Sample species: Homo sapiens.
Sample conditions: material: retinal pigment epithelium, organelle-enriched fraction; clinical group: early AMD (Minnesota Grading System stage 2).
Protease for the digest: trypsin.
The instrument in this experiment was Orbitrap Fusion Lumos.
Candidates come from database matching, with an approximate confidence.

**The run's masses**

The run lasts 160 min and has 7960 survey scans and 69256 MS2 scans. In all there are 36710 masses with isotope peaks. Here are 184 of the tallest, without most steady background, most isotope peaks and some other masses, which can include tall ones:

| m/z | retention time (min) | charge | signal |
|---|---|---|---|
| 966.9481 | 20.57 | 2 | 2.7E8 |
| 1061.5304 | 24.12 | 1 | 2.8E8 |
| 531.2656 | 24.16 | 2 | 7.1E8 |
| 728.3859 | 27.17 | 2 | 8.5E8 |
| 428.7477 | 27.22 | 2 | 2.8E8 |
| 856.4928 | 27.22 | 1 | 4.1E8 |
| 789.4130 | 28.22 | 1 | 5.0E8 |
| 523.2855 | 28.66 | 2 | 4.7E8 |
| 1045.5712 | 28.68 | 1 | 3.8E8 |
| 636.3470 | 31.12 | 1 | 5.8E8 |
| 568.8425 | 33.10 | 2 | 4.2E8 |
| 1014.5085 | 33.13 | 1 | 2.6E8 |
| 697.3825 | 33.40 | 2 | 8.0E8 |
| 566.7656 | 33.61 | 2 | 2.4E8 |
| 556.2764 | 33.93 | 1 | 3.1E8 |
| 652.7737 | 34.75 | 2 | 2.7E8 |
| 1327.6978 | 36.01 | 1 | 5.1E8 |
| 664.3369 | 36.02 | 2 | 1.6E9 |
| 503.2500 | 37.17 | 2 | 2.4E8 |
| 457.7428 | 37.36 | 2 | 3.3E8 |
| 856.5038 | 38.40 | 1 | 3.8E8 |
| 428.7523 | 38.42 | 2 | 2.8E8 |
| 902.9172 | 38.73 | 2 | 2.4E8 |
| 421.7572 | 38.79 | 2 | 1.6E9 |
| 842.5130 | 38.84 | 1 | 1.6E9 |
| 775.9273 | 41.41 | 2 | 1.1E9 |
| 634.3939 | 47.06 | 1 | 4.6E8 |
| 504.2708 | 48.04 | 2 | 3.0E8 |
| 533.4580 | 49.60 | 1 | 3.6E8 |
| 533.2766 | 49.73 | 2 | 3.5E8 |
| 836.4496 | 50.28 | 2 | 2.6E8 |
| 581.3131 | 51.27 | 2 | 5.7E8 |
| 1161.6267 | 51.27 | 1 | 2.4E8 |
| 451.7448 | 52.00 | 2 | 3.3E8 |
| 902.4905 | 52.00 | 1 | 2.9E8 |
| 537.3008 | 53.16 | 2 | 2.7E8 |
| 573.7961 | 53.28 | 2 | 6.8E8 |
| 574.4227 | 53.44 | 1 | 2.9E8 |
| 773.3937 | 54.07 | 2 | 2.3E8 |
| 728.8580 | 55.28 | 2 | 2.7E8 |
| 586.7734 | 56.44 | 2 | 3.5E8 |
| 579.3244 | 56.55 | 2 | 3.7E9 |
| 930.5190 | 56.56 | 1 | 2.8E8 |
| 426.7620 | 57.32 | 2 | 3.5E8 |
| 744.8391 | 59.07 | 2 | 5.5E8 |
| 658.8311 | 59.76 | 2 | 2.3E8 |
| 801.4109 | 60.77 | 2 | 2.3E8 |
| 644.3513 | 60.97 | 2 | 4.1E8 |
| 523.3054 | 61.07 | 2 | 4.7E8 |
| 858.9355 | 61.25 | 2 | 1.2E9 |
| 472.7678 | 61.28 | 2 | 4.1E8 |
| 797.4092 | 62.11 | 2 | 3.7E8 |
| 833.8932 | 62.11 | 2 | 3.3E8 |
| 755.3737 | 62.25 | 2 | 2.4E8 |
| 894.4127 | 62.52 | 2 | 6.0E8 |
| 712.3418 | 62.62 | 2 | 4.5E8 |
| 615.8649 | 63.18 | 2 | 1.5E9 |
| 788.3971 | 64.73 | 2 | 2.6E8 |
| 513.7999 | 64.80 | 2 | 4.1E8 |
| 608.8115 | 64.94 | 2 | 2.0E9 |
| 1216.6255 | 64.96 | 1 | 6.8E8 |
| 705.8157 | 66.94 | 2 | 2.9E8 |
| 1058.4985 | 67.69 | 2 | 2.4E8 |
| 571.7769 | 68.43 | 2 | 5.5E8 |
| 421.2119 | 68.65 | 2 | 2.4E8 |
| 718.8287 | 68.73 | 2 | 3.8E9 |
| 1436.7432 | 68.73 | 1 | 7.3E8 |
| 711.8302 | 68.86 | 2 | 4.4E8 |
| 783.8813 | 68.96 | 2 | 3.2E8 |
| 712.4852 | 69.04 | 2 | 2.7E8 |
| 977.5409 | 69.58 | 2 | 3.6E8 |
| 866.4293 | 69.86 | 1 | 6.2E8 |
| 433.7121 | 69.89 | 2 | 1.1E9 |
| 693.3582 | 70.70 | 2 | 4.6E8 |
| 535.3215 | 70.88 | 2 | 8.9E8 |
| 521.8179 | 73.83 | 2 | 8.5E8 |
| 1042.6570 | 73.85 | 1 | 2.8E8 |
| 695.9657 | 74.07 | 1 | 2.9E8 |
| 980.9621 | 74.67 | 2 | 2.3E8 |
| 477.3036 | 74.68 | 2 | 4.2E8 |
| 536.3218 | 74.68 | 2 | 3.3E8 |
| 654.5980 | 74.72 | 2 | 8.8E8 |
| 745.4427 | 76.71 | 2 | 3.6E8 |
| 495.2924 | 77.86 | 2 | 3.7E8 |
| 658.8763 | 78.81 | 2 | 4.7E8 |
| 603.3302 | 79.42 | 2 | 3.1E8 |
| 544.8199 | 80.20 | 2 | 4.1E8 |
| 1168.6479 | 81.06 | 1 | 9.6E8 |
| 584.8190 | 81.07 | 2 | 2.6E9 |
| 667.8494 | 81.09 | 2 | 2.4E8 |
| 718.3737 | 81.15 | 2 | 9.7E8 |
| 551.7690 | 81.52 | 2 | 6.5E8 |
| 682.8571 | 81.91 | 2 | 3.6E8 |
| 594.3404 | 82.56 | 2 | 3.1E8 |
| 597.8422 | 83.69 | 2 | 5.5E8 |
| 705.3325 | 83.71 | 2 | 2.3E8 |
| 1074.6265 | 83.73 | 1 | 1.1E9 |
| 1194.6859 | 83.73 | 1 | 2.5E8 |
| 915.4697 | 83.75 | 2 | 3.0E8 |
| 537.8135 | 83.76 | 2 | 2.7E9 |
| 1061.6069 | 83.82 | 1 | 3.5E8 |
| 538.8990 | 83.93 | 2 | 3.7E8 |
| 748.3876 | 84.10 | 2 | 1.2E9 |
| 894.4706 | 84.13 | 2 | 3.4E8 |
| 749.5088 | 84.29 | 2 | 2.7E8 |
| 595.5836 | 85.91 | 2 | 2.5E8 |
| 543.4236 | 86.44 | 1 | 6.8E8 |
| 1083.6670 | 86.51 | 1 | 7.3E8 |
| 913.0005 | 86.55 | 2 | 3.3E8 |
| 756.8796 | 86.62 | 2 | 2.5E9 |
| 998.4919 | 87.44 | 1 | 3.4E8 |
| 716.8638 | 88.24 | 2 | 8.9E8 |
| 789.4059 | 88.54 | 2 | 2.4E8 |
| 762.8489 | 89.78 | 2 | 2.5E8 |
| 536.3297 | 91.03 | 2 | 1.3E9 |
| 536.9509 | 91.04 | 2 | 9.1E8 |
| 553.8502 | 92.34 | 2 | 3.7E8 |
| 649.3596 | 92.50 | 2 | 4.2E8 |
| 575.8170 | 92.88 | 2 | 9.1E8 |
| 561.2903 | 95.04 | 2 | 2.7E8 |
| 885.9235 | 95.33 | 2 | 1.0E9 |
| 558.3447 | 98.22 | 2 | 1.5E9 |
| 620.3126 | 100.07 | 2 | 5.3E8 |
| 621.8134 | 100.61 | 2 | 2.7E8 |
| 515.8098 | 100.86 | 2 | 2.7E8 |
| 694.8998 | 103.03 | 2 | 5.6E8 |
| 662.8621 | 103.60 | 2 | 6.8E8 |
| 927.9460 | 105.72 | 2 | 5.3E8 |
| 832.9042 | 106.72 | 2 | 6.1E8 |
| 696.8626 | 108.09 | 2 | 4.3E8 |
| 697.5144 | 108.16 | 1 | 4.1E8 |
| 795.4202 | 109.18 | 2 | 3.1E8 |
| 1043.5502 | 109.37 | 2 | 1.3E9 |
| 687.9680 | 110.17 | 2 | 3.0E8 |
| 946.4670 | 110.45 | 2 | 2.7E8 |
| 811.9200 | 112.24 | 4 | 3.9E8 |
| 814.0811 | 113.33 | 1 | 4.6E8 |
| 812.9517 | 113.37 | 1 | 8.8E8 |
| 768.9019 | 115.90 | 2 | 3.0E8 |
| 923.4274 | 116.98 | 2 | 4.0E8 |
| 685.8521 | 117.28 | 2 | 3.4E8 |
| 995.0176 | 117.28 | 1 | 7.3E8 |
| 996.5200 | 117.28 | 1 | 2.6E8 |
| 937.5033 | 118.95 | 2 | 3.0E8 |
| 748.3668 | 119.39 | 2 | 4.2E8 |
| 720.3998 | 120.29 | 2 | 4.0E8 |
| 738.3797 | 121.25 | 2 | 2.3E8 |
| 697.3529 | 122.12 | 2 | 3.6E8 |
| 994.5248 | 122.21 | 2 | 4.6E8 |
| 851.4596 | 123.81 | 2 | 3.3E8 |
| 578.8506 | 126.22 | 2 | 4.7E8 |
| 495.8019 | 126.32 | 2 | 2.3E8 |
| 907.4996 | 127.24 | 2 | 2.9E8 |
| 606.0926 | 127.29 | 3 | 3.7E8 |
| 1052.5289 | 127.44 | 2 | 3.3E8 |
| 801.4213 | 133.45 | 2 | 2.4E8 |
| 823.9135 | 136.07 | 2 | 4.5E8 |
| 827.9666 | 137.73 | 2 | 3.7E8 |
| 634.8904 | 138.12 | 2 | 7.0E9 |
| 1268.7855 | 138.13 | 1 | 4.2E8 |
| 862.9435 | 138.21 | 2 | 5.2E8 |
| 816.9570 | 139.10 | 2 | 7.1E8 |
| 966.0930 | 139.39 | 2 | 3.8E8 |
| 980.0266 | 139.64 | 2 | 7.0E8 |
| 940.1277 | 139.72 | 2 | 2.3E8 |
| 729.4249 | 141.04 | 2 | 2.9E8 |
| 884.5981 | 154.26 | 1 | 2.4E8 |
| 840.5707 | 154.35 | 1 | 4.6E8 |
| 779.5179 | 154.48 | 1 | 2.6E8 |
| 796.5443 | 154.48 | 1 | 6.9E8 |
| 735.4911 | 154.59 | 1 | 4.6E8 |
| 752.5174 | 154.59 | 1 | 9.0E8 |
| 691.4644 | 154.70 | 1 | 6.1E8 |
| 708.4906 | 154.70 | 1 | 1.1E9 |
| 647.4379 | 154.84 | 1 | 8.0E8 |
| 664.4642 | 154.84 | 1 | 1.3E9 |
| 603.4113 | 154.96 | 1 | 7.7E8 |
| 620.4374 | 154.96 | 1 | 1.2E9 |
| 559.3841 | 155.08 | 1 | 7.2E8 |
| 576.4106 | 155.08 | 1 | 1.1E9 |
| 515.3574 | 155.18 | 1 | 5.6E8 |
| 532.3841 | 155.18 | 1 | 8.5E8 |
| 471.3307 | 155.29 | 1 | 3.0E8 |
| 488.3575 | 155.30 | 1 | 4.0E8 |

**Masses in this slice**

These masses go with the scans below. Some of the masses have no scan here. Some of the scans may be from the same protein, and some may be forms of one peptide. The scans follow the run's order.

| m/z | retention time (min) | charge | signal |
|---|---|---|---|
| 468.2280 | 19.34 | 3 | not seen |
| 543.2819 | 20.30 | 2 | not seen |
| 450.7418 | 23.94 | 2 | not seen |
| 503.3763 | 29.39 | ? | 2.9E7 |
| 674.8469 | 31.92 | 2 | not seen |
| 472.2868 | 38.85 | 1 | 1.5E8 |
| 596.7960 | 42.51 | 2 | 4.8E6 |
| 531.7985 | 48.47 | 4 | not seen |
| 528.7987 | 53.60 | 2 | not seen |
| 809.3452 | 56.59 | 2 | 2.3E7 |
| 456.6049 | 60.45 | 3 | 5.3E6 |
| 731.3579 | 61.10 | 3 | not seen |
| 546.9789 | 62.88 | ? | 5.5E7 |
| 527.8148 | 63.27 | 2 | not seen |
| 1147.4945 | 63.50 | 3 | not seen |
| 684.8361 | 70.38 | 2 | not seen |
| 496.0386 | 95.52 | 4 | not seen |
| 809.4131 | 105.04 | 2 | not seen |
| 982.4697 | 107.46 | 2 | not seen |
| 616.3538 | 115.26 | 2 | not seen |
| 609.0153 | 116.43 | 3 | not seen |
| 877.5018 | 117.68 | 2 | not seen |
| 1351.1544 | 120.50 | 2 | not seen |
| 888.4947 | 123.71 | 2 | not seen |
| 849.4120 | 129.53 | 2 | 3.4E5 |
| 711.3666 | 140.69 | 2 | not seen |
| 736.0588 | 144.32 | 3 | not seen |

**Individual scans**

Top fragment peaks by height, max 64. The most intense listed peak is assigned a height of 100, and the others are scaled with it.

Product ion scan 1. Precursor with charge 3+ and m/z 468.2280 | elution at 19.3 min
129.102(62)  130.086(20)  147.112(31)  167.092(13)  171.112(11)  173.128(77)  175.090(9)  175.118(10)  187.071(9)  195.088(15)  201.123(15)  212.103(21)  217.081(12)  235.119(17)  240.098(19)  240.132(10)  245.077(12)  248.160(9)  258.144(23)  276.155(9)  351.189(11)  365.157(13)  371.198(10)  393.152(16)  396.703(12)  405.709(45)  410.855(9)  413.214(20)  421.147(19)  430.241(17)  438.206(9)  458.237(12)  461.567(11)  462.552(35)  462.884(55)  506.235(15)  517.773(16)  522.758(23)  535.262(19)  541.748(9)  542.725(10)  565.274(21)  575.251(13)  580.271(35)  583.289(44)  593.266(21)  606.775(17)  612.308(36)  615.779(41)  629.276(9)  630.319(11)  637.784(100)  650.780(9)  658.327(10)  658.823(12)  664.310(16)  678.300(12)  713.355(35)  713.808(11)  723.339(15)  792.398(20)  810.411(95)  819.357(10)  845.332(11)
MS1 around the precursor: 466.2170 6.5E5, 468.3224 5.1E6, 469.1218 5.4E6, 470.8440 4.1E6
Ions assigned:
  129.102 y1-H2O
  130.086 y1-NH3
  147.112 y1
  173.128 a2
  201.123 b2
  258.144 y2-H2O
  276.155 y2
  393.152 int(S[Dehydrated]EGH)
  396.703 y7-H2O^2
  405.709 y7^2
  413.214 y3
  438.206 int(TAQH)
  462.552 p-NH3^3
  462.884 p-NH3^3 M+1
  535.262 int(PTAQH)
  565.274 a6
  575.251 b6-H2O
  593.266 b6
  612.308 y5
  658.327 y12^2
  658.823 y12^2 M+1
  713.355 y6
  792.398 y7-H2O
  810.411 y7
Possible sequences:
- SLS[Dehydrated]EGHPTAQHEK [60%]
- SLSE[Dehydrated]GHPTAQHEK [30%]
Same sequence; the site is what is uncertain.
From: Very long-chain specific acyl-CoA dehydrogenase, mitochondrial (ACADVL, P49748)

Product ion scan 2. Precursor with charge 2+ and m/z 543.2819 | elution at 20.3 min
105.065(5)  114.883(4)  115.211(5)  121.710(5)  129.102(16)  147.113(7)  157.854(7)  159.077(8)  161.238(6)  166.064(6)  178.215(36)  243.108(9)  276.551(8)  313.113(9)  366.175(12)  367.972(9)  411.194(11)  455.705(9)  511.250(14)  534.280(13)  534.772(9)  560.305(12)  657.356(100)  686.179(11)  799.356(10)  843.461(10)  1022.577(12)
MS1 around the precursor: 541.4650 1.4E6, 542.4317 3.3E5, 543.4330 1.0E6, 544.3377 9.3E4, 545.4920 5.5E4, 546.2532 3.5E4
Ions assigned:
  129.102 y1-H2O
  147.113 y1
  243.108 b2
  313.113 b3-NH3
  411.194 b4-H2O
  511.250 int(PPSQT)
  534.280 p-H2O^2
  534.772 p-NH3^2
  560.305 y5
  657.356 y6
  843.461 y8
Possible sequences:
- QNSVPPSQTK [90%]
From: Protein LYRIC (MTDH, Q86UE4)

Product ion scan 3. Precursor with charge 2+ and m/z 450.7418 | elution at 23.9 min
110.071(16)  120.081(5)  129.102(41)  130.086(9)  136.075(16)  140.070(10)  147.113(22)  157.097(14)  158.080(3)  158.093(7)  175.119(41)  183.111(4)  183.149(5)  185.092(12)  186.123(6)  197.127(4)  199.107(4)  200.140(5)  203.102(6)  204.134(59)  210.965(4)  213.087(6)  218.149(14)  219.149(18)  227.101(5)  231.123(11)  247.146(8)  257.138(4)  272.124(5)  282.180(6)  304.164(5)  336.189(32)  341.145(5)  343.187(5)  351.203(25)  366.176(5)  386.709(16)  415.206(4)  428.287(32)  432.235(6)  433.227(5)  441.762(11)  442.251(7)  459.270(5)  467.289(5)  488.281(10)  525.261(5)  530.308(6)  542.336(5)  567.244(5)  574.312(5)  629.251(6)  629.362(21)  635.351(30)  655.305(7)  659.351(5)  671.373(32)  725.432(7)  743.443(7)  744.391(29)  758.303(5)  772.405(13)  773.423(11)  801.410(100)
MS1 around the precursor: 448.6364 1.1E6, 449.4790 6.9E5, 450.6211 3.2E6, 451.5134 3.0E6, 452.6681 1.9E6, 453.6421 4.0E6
Ions assigned:
  129.102 a2
  130.086 y1-NH3
  147.113 y1
  157.097 b2
  200.140 y2-H2O
  218.149 y2
  272.124 b3
  282.180 int(PIA)
  341.145 b4-H2O
  428.287 y4
  542.336 y5
  629.362 y6
  744.391 y7
  801.410 y8
Possible sequences:
- VGDSNPIAK [99%]
From: Claudin-19 (CLDN19, Q8N6F1)

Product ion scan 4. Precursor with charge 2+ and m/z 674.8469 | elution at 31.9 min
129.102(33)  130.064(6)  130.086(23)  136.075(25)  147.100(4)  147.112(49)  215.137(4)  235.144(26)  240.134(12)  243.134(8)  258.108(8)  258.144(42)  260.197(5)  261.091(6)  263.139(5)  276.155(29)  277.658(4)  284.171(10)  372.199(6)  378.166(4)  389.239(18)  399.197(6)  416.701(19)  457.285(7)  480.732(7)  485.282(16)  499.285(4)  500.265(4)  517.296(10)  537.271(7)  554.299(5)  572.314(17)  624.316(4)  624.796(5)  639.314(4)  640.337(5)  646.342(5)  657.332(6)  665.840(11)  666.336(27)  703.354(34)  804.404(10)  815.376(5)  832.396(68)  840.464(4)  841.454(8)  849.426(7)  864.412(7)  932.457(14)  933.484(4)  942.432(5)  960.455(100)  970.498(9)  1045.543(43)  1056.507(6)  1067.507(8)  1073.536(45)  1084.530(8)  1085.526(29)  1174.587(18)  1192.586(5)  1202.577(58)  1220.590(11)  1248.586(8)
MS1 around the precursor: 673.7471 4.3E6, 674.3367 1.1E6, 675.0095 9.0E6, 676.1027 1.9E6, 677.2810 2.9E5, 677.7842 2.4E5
Ions assigned:
  129.102 y1-H2O
  130.086 y1-NH3
  147.112 y1
  215.137 int(LE-CO)
  243.134 int(LE)
  258.108 int(EQ)
  258.144 y2-H2O
  261.091 int(ME)
  276.155 y2
  277.658 b5-H2O^2
  372.199 b3
  389.239 y3
  416.701 b7^2
  457.285 a4
  480.732 b8^2
  485.282 b4
  499.285 y4-H2O
  500.265 y4-NH3
  517.296 y4
  537.271 b9^2
  554.299 b5-H2O
  572.314 b5
  646.342 y5
  665.840 p-H2O^2
  666.336 p-NH3^2
  703.354 b6
  804.404 a7
  815.376 b7-NH3
  832.396 b7
  864.412 y7
  932.457 a8
  960.455 b8
  1045.543 a9
  1056.507 b9-NH3
  1073.536 b9
  1174.587 a10
  1192.586 y10
  1202.577 b10
Possible sequences:
- RSQISMEQLEK [99%]
From: Carbonic anhydrase 14 (CA14, Q9ULX7)
Probable second peptide in the scan: VYDESIQLDHK (2+), giving b2 263.139, y2 284.171, b3 378.166, y3 399.197, y5 640.337, y9 1084.530

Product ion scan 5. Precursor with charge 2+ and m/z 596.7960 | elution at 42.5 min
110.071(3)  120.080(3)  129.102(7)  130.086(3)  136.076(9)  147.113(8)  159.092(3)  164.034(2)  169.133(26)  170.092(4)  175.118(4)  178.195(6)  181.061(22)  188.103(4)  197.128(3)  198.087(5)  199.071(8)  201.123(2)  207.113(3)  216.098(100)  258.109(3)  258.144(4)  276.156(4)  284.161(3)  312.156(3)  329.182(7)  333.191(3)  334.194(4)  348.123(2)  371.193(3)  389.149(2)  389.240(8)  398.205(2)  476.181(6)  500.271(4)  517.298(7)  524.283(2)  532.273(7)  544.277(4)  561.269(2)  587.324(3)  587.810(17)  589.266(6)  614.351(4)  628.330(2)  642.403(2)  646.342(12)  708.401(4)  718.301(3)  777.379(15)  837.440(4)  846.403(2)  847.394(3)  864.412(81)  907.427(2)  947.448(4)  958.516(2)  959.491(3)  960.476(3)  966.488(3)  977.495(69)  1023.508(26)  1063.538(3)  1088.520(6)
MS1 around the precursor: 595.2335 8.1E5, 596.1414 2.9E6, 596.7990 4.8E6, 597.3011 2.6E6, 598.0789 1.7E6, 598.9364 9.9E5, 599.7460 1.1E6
Compared with scan 4, the neutral mass is about 156.10 Da lighter. Shared peaks include scan 4's y1, y2, y3, y4, y5 and y7. Moved by the same mass: that scan's b3 to 216.098 (b2 here), b4 to 329.182 (b3 here).
Ions assigned:
  129.102 y1-H2O
  130.086 y1-NH3
  147.113 y1
  188.103 a2
  198.087 b2-H2O
  199.071 b2-NH3
  201.123 int(IS)
  216.098 b2
  258.109 int(EQ)
  258.144 y2-H2O
  276.156 y2
  312.156 b3-NH3
  329.182 b3
  348.123 int(SME)
  371.193 int(EQL)
  389.149 int(MEQ)
  389.240 y3
  398.205 b4-H2O
  476.181 int(SMEQ)
  500.271 y4-NH3
  517.298 y4
  544.277 y9-H2O^2
  628.330 y5-H2O
  646.342 y5
  777.379 y6
  846.403 y7-H2O
  847.394 y7-NH3
  864.412 y7
  959.491 y8-H2O
  960.476 y8-NH3
  977.495 y8
  1088.520 y9-NH3
Possible sequences:
- SQISMEQLEK [99%]
From: Carbonic anhydrase 14 (CA14, Q9ULX7)

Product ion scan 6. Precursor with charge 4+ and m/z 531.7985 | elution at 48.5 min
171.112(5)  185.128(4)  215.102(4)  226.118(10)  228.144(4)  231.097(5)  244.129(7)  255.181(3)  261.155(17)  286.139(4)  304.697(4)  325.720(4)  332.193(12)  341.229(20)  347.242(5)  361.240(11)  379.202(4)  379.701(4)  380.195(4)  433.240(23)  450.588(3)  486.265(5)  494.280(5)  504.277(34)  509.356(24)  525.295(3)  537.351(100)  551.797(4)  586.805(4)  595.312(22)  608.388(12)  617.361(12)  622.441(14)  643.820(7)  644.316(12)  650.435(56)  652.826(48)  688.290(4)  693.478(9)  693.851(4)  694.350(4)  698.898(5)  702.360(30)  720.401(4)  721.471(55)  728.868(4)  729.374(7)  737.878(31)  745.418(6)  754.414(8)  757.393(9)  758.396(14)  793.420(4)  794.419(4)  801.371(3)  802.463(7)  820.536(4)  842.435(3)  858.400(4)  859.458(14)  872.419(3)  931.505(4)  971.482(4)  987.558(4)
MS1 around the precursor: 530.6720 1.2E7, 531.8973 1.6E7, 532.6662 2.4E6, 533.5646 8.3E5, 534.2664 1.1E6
Ions assigned:
  171.112 int(AV)
  185.128 int(IA)
  215.102 int(VD)
  228.144 b2
  244.129 y2-NH3
  261.155 y2
  286.139 int(AVD)
  325.720 b6^2
  332.193 y3
  341.229 b3
  361.240 b7^2
  433.240 y4
  486.265 y5-H2O
  494.280 y9^2
  504.277 y5
  509.356 a5
  537.351 b5
  551.797 y10^2
  595.312 y11^2
  617.361 y6
  622.441 a6
  643.820 y12-H2O^2
  644.316 y12-NH3^2
  650.435 b6
  652.826 y12^2
  693.478 a7
  693.851 y13-NH3^2
  694.350 y13-NH3^2 M+1
  702.360 y13^2
  721.471 b7
  728.868 y14-H2O^2
  729.374 y14-H2O^2 M+1
  737.878 y14^2
  745.418 y7
  754.414 b14^2
  794.419 y15^2
  820.536 b8
  842.435 y8-NH3
  859.458 y8
  987.558 y9
Possible sequences:
- ARIPVIAVDSDKNQLATANK [99%]
From: Peroxisomal bifunctional enzyme (EHHADH, Q08426)

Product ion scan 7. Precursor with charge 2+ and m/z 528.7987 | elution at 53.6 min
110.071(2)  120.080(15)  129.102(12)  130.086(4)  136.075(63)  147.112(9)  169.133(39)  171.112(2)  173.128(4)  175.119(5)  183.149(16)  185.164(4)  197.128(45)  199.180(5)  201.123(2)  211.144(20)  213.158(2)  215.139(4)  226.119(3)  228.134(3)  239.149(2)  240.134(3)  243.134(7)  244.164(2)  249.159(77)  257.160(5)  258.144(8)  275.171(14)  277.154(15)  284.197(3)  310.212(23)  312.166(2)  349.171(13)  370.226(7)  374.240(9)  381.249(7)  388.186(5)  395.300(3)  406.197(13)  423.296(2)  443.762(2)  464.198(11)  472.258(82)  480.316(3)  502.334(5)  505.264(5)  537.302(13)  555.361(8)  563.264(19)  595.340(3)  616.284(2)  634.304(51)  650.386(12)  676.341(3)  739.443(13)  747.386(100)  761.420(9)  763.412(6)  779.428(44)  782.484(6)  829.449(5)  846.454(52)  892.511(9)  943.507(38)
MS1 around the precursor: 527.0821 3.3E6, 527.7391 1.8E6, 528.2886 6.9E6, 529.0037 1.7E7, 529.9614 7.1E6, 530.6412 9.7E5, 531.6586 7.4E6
Ions assigned:
  129.102 y1-H2O
  130.086 y1-NH3
  147.112 y1
  169.133 int(PV-CO)
  171.112 int(AV)
  183.149 a2
  185.164 int(VI-CO)
  197.128 int(PV)
  211.144 b2
  213.158 int(VI)
  284.197 int(VIA)
  310.212 b3
  349.171 y3
  381.249 int(PVIA)
  395.300 a4
  423.296 b4
  464.198 y4
  472.258 y9^2
  480.316 int(PVIAV)
  563.264 y5
  595.340 int(PVIAVD)
  634.304 y6
  747.386 y7
  846.454 y8
  943.507 y9
Possible sequences:
- IPVIAVDSDK [99%]
From: Peroxisomal bifunctional enzyme (EHHADH, Q08426)
Probable second peptide in the scan: YIEIYVQK (2+), giving y2 275.171, b2 277.154, y3 374.240, b3 406.197, y4 537.302, y5 650.386, y6 779.428, y7 892.511

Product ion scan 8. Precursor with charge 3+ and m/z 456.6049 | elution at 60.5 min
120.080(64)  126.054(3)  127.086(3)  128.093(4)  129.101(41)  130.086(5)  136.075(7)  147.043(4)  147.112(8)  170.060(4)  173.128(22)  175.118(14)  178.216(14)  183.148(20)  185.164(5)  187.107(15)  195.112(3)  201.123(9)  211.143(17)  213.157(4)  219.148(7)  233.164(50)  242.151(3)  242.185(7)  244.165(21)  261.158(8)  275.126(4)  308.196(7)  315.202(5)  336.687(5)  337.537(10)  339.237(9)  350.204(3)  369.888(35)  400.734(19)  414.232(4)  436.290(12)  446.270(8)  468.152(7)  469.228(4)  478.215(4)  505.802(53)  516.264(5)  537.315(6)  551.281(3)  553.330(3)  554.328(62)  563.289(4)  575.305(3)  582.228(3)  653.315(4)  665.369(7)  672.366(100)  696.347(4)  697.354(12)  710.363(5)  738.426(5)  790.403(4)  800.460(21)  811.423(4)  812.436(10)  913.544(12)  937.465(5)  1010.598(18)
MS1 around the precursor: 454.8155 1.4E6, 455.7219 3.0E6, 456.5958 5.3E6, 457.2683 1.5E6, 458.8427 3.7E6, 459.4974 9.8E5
Ions assigned:
  120.080 F immonium
  173.128 int(TV-CO)
  175.118 y1
  183.148 int(PL-CO)
  195.112 int(PP)
  201.123 int(TV)
  211.143 int(PL)
  233.164 a2
  242.185 int(LK)
  261.158 b2
  308.196 int(PPL)
  336.687 y6^2
  337.537 y9^3
  339.237 int(PLK)
  369.888 y10^3
  400.734 y7^2
  436.290 int(PPLK)
  446.270 y4
  505.802 y9^2
  554.328 y10^2
  672.366 y6
  800.460 y7
  913.544 y8
  1010.598 y9
Possible sequences:
- LFPPLKPETVAR [99%]
From: Short-chain dehydrogenase/reductase 3 (DHRS3, O75911)

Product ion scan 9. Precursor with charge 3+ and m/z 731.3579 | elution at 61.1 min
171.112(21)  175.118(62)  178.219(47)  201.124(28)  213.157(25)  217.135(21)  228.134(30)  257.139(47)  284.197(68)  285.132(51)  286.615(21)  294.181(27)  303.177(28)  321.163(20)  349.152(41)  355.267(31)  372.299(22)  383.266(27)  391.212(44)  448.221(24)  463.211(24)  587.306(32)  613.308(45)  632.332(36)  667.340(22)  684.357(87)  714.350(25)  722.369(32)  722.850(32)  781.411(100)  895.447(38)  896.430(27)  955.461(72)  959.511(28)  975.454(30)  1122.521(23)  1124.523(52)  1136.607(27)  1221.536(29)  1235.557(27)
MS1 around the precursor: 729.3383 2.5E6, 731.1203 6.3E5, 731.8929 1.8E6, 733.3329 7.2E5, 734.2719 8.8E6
Ions assigned:
  175.118 y1
  201.124 int(TV)
  228.134 int(VQ)
  257.139 a2
  285.132 b2
  303.177 y2
  391.212 y6^2
  587.306 y4
  613.308 b5
  684.357 y5
  781.411 y6
  895.447 y7
  955.461 b8
  1124.523 y9
Possible sequences:
- HFTVQINDINDNPPHFQR [99%]
From: Protocadherin-18 (PCDH18, Q9HCL0)

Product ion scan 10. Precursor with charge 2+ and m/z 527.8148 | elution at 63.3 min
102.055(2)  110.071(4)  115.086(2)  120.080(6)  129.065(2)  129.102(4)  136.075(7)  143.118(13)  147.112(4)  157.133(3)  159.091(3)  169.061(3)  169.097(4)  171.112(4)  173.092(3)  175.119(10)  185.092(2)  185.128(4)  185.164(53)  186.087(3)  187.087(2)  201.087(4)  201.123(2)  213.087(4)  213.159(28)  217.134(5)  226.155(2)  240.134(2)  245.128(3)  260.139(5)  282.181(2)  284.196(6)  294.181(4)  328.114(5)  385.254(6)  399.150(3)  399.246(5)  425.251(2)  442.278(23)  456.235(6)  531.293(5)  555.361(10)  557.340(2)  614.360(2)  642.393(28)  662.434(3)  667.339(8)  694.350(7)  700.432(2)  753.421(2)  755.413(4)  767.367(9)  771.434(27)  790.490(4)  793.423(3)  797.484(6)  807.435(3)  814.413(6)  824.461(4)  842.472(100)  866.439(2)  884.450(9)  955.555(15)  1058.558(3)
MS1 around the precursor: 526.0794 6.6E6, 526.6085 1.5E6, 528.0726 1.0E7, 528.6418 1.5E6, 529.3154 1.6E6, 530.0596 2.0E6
Ions assigned:
  102.055 E immonium
  143.118 int(LG-CO)
  157.133 int(LA-CO)
  171.112 int(LG)
  173.092 int(AE-CO)
  175.119 y1
  185.128 int(LA)
  185.164 a2
  201.087 int(AE)
  201.123 int(SL)
  213.159 b2
  284.196 b3
  385.254 y3
  425.251 y4-NH3
  442.278 y4
  555.361 y5
  642.393 y6
  753.421 y7-H2O
  771.434 y7
  824.461 y8-H2O
  842.472 y8
  955.555 y9
Possible sequences:
- VLAESLGPLR [99%]
From: Taperin (TPRN, Q4KMQ1)

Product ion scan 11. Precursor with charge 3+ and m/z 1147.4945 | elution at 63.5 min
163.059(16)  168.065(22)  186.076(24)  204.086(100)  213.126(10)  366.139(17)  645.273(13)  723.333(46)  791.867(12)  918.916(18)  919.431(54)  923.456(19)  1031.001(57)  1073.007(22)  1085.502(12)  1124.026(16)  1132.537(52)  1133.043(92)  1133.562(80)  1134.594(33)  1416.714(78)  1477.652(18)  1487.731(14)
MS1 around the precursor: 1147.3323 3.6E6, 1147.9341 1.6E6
Ions assigned:
  168.065 HexNAc-2H2O
  186.076 HexNAc-H2O
  204.086 HexNAc
  366.139 HexHexNAc
  645.273 b6
  723.333 y6
  923.456 y8
  1031.001 Y0^2
  1132.537 Y1^2
  1133.043 Y1^2 M+1
  1416.714 y12
  1487.731 y13
Possible sequences:
- N[Glycan:HexNAc2Hex6]ESDKAPWPLSLPGC[Carbamidomethyl]PHR via the M+1 peak [90%]
From: Lysosomal acid phosphatase (ACP2, P11117)

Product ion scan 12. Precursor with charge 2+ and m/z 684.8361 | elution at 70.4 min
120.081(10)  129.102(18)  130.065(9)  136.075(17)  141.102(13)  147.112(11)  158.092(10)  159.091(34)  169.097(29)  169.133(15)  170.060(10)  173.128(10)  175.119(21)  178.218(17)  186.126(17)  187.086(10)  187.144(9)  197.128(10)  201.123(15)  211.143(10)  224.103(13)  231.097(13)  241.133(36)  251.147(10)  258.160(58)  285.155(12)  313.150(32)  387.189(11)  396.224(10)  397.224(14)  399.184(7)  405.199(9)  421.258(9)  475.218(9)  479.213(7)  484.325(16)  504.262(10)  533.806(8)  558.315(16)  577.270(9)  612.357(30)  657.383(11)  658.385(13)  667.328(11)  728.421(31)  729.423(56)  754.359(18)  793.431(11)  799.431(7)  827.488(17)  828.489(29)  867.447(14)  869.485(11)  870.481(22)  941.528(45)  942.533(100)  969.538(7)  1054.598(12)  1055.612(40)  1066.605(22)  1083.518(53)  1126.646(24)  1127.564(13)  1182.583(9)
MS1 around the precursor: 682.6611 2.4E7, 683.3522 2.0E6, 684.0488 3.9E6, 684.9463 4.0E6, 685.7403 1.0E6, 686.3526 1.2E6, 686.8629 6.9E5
Ions assigned:
  129.102 y1-H2O
  136.075 Y immonium
  147.112 y1
  159.091 W immonium
  258.160 a2
  387.189 y3-H2O
  405.199 y3
  479.213 int(SYVE)
  504.262 y4
  667.328 y5
  754.359 y6
  867.447 y7
  1083.518 y9
  1182.583 y10
Possible sequences:
- WVSELSYVEEK [99%]
From: Pericentriolar material 1 protein (PCM1, Q15154)
Probable second peptide in the scan: GSPAINVAVHVFR (2+), giving y1 175.119, b4 313.150, y4 558.315, y5 657.383, y6 728.421, y7 827.488, y8 941.528

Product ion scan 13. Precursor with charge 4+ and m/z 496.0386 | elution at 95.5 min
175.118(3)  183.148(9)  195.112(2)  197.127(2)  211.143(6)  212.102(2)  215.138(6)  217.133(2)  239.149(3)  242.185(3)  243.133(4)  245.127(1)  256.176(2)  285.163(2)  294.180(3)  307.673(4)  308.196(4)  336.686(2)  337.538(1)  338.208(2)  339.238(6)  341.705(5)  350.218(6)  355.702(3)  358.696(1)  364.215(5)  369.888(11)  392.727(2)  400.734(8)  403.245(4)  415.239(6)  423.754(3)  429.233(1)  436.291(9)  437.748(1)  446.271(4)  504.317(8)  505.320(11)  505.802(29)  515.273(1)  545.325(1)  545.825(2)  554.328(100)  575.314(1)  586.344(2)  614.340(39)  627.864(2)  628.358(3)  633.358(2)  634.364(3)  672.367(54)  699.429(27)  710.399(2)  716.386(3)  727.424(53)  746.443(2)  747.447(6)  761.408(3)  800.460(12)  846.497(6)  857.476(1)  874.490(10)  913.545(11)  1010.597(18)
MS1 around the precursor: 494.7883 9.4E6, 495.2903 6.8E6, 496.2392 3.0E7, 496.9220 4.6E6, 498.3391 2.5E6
Compared with scan 8, this peptide measures about 613.33 Da heavier. Recurring here: that scan's y7, y7^2, y8, y9, y9^2, y9^3, y10^2 and y10^3. Moved by the same mass: scan 8's b2 to 874.490 (b7 here).
Ions assigned:
  175.118 y1
  183.148 int(PL-CO)
  195.112 int(PP)
  211.143 int(PL)
  212.102 int(PN)
  217.133 int(FP-CO)
  239.149 b2-NH3
  242.185 int(LK)
  245.127 int(FP)
  256.176 b2
  307.673 b5^2
  308.196 int(PPL)
  336.686 y6^2
  337.538 y9^3
  339.238 int(PLK)
  355.702 b6-NH3^2
  364.215 b6^2
  369.888 y10^3
  400.734 y7^2
  403.245 b3
  429.233 b7-NH3^2
  436.291 int(PPLK)
  437.748 b7^2
  446.271 y4
  505.802 y9^2
  515.273 int(RFPN)
  545.325 y10-H2O^2
  554.328 y10^2
  575.314 y5
  586.344 a5
  614.340 b5
  627.864 y11^2
  672.367 y6
  699.429 a6
  710.399 b6-NH3
  727.424 b6
  800.460 y7
  846.497 a7
  874.490 b7
  913.545 y8
  1010.597 y9
Possible sequences:
- VRFPNLFPPLKPETVAR [99%]
From: Short-chain dehydrogenase/reductase 3 (DHRS3, O75911)

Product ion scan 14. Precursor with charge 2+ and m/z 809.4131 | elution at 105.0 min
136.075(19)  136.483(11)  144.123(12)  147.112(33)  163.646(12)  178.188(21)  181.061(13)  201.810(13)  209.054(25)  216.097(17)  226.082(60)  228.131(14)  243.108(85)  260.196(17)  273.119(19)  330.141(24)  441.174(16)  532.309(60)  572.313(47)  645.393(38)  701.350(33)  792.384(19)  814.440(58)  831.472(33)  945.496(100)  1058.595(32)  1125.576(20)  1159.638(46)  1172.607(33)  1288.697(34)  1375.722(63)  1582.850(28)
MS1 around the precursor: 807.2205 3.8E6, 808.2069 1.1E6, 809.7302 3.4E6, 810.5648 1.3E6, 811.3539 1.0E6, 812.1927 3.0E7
Ions assigned:
  147.112 y1
  216.097 int(QS)
  226.082 b2-NH3
  243.108 b2
  260.196 y2
  273.119 int(SNA)
  330.141 b3
  441.174 b4-H2O
  532.309 y5
  645.393 y6
  814.440 y7-NH3
  831.472 y7
  1058.595 y9
  1159.638 y10
  1288.697 y11
  1375.722 y12
Possible sequences:
- NQSETLNWLSNAIK [99%]
From: Cytoskeleton-associated protein 5 (CKAP5, Q14008)

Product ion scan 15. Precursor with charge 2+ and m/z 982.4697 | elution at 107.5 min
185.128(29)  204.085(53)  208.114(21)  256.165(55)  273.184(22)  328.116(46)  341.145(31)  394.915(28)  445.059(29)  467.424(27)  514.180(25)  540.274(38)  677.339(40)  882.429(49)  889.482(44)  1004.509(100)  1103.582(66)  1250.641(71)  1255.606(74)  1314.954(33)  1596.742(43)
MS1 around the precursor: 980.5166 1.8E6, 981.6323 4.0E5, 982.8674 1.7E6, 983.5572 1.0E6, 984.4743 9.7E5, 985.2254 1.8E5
Ions assigned:
  540.274 y4
  677.339 y5
  889.482 y7
  1004.509 y8
  1103.582 y9
  1250.641 y10
Possible sequences:
- LSPDDADFVDVLHTYTR [90%]
From: Endothelial lipase (LIPG, Q9Y5X9)

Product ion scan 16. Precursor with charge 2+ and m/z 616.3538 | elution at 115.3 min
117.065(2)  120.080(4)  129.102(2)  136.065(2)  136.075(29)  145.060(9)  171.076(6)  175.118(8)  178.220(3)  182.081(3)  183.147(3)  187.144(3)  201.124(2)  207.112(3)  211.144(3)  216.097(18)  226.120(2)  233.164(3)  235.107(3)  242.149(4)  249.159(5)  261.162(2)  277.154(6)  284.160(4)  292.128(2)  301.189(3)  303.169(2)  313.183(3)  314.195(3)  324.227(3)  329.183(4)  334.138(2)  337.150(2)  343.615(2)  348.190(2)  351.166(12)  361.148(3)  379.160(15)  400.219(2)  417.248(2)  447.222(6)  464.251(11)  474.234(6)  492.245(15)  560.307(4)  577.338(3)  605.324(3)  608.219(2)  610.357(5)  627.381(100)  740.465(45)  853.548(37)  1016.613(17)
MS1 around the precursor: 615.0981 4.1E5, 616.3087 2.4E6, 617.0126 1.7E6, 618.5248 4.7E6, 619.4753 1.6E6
Ions assigned:
  117.065 a2
  136.075 Y immonium
  145.060 b2
  175.118 y1
  183.147 int(IP-CO)
  207.112 int(AY-CO)
  211.144 int(IP)
  216.097 b3
  235.107 int(AY)
  249.159 int(YL-CO)
  277.154 int(YL)
  292.128 int(GAY)
  314.195 y5^2
  324.227 int(LIP)
  348.190 int(AYL)
  351.166 a4
  361.148 b4-H2O
  379.160 b4
  400.219 y3-NH3
  417.248 y3
  464.251 a5
  474.234 b5-H2O
  492.245 b5
  605.324 b6
  610.357 y5-NH3
  627.381 y5
  740.465 y6
  853.548 y7
  1016.613 y8
Possible sequences:
- SGAYLIPLLER [99%]
From: Probable ATP-dependent RNA helicase DDX6 (DDX6, P26196)

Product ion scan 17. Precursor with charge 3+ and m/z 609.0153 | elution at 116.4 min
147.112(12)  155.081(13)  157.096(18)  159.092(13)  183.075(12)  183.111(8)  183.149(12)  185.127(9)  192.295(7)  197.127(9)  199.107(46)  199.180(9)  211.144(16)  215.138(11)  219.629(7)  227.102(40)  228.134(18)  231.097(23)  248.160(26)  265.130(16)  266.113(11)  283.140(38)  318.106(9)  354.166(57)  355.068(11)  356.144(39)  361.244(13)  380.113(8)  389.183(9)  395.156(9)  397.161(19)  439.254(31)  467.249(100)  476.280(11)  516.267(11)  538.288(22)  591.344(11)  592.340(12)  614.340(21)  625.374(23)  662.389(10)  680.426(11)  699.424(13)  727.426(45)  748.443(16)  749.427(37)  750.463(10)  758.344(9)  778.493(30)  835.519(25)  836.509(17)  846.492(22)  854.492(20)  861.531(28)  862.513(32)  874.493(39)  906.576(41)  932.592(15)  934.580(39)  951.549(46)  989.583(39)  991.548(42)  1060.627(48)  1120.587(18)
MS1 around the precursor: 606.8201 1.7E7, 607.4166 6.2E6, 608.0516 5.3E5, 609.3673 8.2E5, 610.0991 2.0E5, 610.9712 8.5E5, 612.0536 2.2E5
Relative to scan 13, the neutral mass is about 156.10 Da lighter. The peaks in common include that scan's b5, b6 and b7. Shifted by that mass, divided by the ion's charge: scan 13's y6 to 516.267 (y5 here), y9 to 854.492 (y8 here), y10^2 to 476.280 (y9^2 here).
Ions assigned:
  476.280 y9^2
  516.267 y5
  591.344 b10^2
  614.340 b5
  727.426 b6
  846.492 a7
  854.492 y8
  874.493 b7
  951.549 y9
Possible sequences:
- VRFPNLFPPLKPETVA [90%]
From: Short-chain dehydrogenase/reductase 3 (DHRS3, O75911)

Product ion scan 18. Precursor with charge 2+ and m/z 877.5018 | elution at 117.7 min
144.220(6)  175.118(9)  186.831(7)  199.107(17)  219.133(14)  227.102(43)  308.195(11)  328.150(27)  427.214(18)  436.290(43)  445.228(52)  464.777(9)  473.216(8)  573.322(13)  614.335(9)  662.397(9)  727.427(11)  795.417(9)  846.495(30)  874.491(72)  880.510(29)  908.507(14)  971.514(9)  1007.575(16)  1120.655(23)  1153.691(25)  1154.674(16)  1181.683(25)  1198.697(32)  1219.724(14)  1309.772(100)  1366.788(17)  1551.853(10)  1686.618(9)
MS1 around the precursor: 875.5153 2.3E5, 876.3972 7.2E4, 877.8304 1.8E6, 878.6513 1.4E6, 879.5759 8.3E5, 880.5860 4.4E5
Relative to scan 17, this peptide measures about 71.04 Da lighter. Recurring here: scan 17's b5, b6 and b7. Moved by the same mass: scan 17's y5 to 445.228 (y4 here), y9 to 880.510 (y8 here).
Ions assigned:
  199.107 int(PE-CO)
  219.133 y2
  227.102 int(PE)
  308.195 int(PPL)
  328.150 int(PET)
  427.214 y4-H2O
  436.290 int(PPLK)
  445.228 y4
  573.322 y5
  614.335 b5
  727.427 b6
  846.495 a7
  874.491 b7
  880.510 y8
  1153.691 a10
  1181.683 b10
  1309.772 b11
Possible sequences:
- VRFPNLFPPLKPETV [90%]
From: Short-chain dehydrogenase/reductase 3 (DHRS3, O75911)

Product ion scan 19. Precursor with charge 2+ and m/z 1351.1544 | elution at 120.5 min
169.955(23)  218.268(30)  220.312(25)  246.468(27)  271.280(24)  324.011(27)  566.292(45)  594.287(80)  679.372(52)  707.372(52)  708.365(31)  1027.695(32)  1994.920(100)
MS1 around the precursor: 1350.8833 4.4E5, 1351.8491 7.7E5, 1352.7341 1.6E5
Ions assigned:
  566.292 a5
  594.287 b5
  679.372 a6
  707.372 b6
  1994.920 y17
Possible sequences:
- DILDHLPAEVQEDYGQDYILAQR [60%]
- none of these [40%]
From: 17-beta-hydroxysteroid dehydrogenase type 2 (HSD17B2, P37059), if the peptide is right

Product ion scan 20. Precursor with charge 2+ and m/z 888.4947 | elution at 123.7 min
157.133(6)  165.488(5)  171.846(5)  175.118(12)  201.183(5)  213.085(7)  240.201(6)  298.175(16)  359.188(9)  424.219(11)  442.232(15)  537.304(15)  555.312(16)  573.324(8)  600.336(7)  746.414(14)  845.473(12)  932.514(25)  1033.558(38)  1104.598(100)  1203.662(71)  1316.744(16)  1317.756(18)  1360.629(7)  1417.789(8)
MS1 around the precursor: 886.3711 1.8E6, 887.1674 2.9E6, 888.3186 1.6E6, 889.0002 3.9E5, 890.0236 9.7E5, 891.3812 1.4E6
Ions assigned:
  175.118 y1
  359.188 b4
  442.232 b5-H2O
  555.312 b6-H2O
  573.324 b6
  746.414 y7
  845.473 y8
  932.514 y9
  1033.558 y10
  1104.598 y11
  1203.662 y12
  1316.744 y13
  1317.756 y13 M+1
  1417.789 y14
Possible sequences:
- SGLTTLVATSVNSVTGIR [99%]
From: Podoplanin (PDPN, Q86YL7)

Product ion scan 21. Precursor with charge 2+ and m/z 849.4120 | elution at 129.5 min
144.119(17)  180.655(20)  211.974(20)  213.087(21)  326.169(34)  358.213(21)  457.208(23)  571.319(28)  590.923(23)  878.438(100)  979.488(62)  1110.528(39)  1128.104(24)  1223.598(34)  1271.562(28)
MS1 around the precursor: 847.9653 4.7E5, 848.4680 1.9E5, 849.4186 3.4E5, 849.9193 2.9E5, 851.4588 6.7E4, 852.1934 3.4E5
Ions assigned:
  213.087 b2-H2O
  326.169 b3-H2O
  358.213 int(IML)
  457.208 b4-H2O
  878.438 y8
  979.488 y9
  1110.528 y10
  1223.598 y11
Possible sequences:
- ETIMLMTPGSFLSDR [90%]
From: Sorting nexin-19 (SNX19, Q92543)

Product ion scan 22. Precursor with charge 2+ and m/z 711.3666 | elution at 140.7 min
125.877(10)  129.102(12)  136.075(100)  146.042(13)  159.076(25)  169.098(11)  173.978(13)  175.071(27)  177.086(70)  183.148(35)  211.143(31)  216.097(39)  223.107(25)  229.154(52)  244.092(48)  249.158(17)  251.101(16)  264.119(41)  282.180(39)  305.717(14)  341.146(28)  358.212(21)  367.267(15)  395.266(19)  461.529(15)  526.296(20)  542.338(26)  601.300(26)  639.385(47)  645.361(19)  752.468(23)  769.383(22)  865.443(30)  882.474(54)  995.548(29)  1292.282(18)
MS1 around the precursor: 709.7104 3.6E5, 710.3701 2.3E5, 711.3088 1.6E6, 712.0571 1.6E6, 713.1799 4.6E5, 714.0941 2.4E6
Ions assigned:
  136.075 Y immonium
  159.076 y2-H2O
  169.098 int(PA)
  175.071 int(SS)
  177.086 y2
  183.148 int(PI-CO)
  211.143 int(PI)
  216.097 a2
  223.107 int(YS-CO)
  244.092 b2
  251.101 int(YS)
  264.119 y3
  282.180 int(PAL)
  341.146 b3
  358.212 int(PIF)
  395.266 int(PALI)
  601.300 b5
  639.385 int(PIFPAL)
  645.361 int(PALIYS)
  769.383 b7
  865.443 b8-NH3
  882.474 b8
  995.548 b9
Possible sequences:
- NEPIFPALIYSSA [99%]
From: Presenilin-2 (PSEN2, P49810)

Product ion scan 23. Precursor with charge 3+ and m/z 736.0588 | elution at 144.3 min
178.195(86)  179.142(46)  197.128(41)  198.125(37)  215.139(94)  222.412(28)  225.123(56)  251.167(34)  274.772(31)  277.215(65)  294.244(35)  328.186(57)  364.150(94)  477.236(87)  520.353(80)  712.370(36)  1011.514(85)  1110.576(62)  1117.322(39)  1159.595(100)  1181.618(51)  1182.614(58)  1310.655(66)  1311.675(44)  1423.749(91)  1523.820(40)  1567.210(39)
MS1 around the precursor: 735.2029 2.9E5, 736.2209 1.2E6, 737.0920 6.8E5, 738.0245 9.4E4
Ions assigned:
  215.139 a2
  225.123 b2-H2O
  328.186 int(VDL)
  712.370 y12^2
  1011.514 y8
  1110.576 y9
  1181.618 y10
  1182.614 y10 M+1
  1310.655 y11
  1423.749 y12
Possible sequences:
- ELGGVDLVIEAVFEEMSLKK [90%]
From: Peroxisomal bifunctional enzyme (EHHADH, Q08426)

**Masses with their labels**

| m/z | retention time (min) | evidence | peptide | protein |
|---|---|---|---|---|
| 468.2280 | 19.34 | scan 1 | SLS[Dehydrated]EGHPTAQHEK (site uncertain) | ACADVL |
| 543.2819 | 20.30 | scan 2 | QNSVPPSQTK | MTDH |
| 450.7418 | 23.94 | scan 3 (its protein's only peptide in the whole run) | VGDSNPIAK | CLDN19 (rests on one peptide) |
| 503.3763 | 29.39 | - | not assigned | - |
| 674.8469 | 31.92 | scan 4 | RSQISMEQLEK | CA14 |
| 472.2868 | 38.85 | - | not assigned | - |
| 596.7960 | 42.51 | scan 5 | SQISMEQLEK | CA14 |
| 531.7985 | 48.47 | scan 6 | ARIPVIAVDSDKNQLATANK | EHHADH |
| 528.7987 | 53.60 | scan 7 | IPVIAVDSDK | EHHADH |
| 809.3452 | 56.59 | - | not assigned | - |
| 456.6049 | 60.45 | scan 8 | LFPPLKPETVAR | DHRS3 |
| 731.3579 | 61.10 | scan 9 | HFTVQINDINDNPPHFQR | PCDH18 |
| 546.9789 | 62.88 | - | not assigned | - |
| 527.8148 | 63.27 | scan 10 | VLAESLGPLR | TPRN |
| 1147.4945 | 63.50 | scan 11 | N[Glycan:HexNAc2Hex6]ESDKAPWPLSLPGC[Carbamidomethyl]PHR via the M+1 peak | ACP2 |
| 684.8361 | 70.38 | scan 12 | WVSELSYVEEK | PCM1 |
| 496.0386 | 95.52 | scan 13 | VRFPNLFPPLKPETVAR | DHRS3 |
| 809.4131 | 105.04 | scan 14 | NQSETLNWLSNAIK | CKAP5 |
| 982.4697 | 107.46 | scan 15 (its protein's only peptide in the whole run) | LSPDDADFVDVLHTYTR | LIPG (rests on one peptide) |
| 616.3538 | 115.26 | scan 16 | SGAYLIPLLER | DDX6 |
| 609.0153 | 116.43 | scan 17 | VRFPNLFPPLKPETVA | DHRS3 |
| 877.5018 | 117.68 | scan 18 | VRFPNLFPPLKPETV | DHRS3 |
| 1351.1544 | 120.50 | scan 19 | DILDHLPAEVQEDYGQDYILAQR (uncertain) | HSD17B2, if the peptide is right |
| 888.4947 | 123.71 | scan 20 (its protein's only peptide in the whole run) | SGLTTLVATSVNSVTGIR | PDPN (rests on one peptide) |
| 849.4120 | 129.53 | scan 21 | ETIMLMTPGSFLSDR | SNX19 |
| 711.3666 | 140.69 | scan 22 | NEPIFPALIYSSA | PSEN2 |
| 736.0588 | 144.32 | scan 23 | ELGGVDLVIEAVFEEMSLKK | EHHADH |

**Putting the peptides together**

- Scans 4 and 5: 2 peptides of Carbonic anhydrase 14 (CA14, Q9ULX7). These scans cover residues 233-243 of its 337 residues.
- Scans 6, 7 and 23: 3 peptides of Peroxisomal bifunctional enzyme (EHHADH, Q08426). These scans cover residues 319-338 and 371-390 of its 723 residues.
- Scans 8, 13, 17 and 18: 4 peptides of Short-chain dehydrogenase/reductase 3 (DHRS3, O75911). These scans cover residues 232-248 of its 302 residues.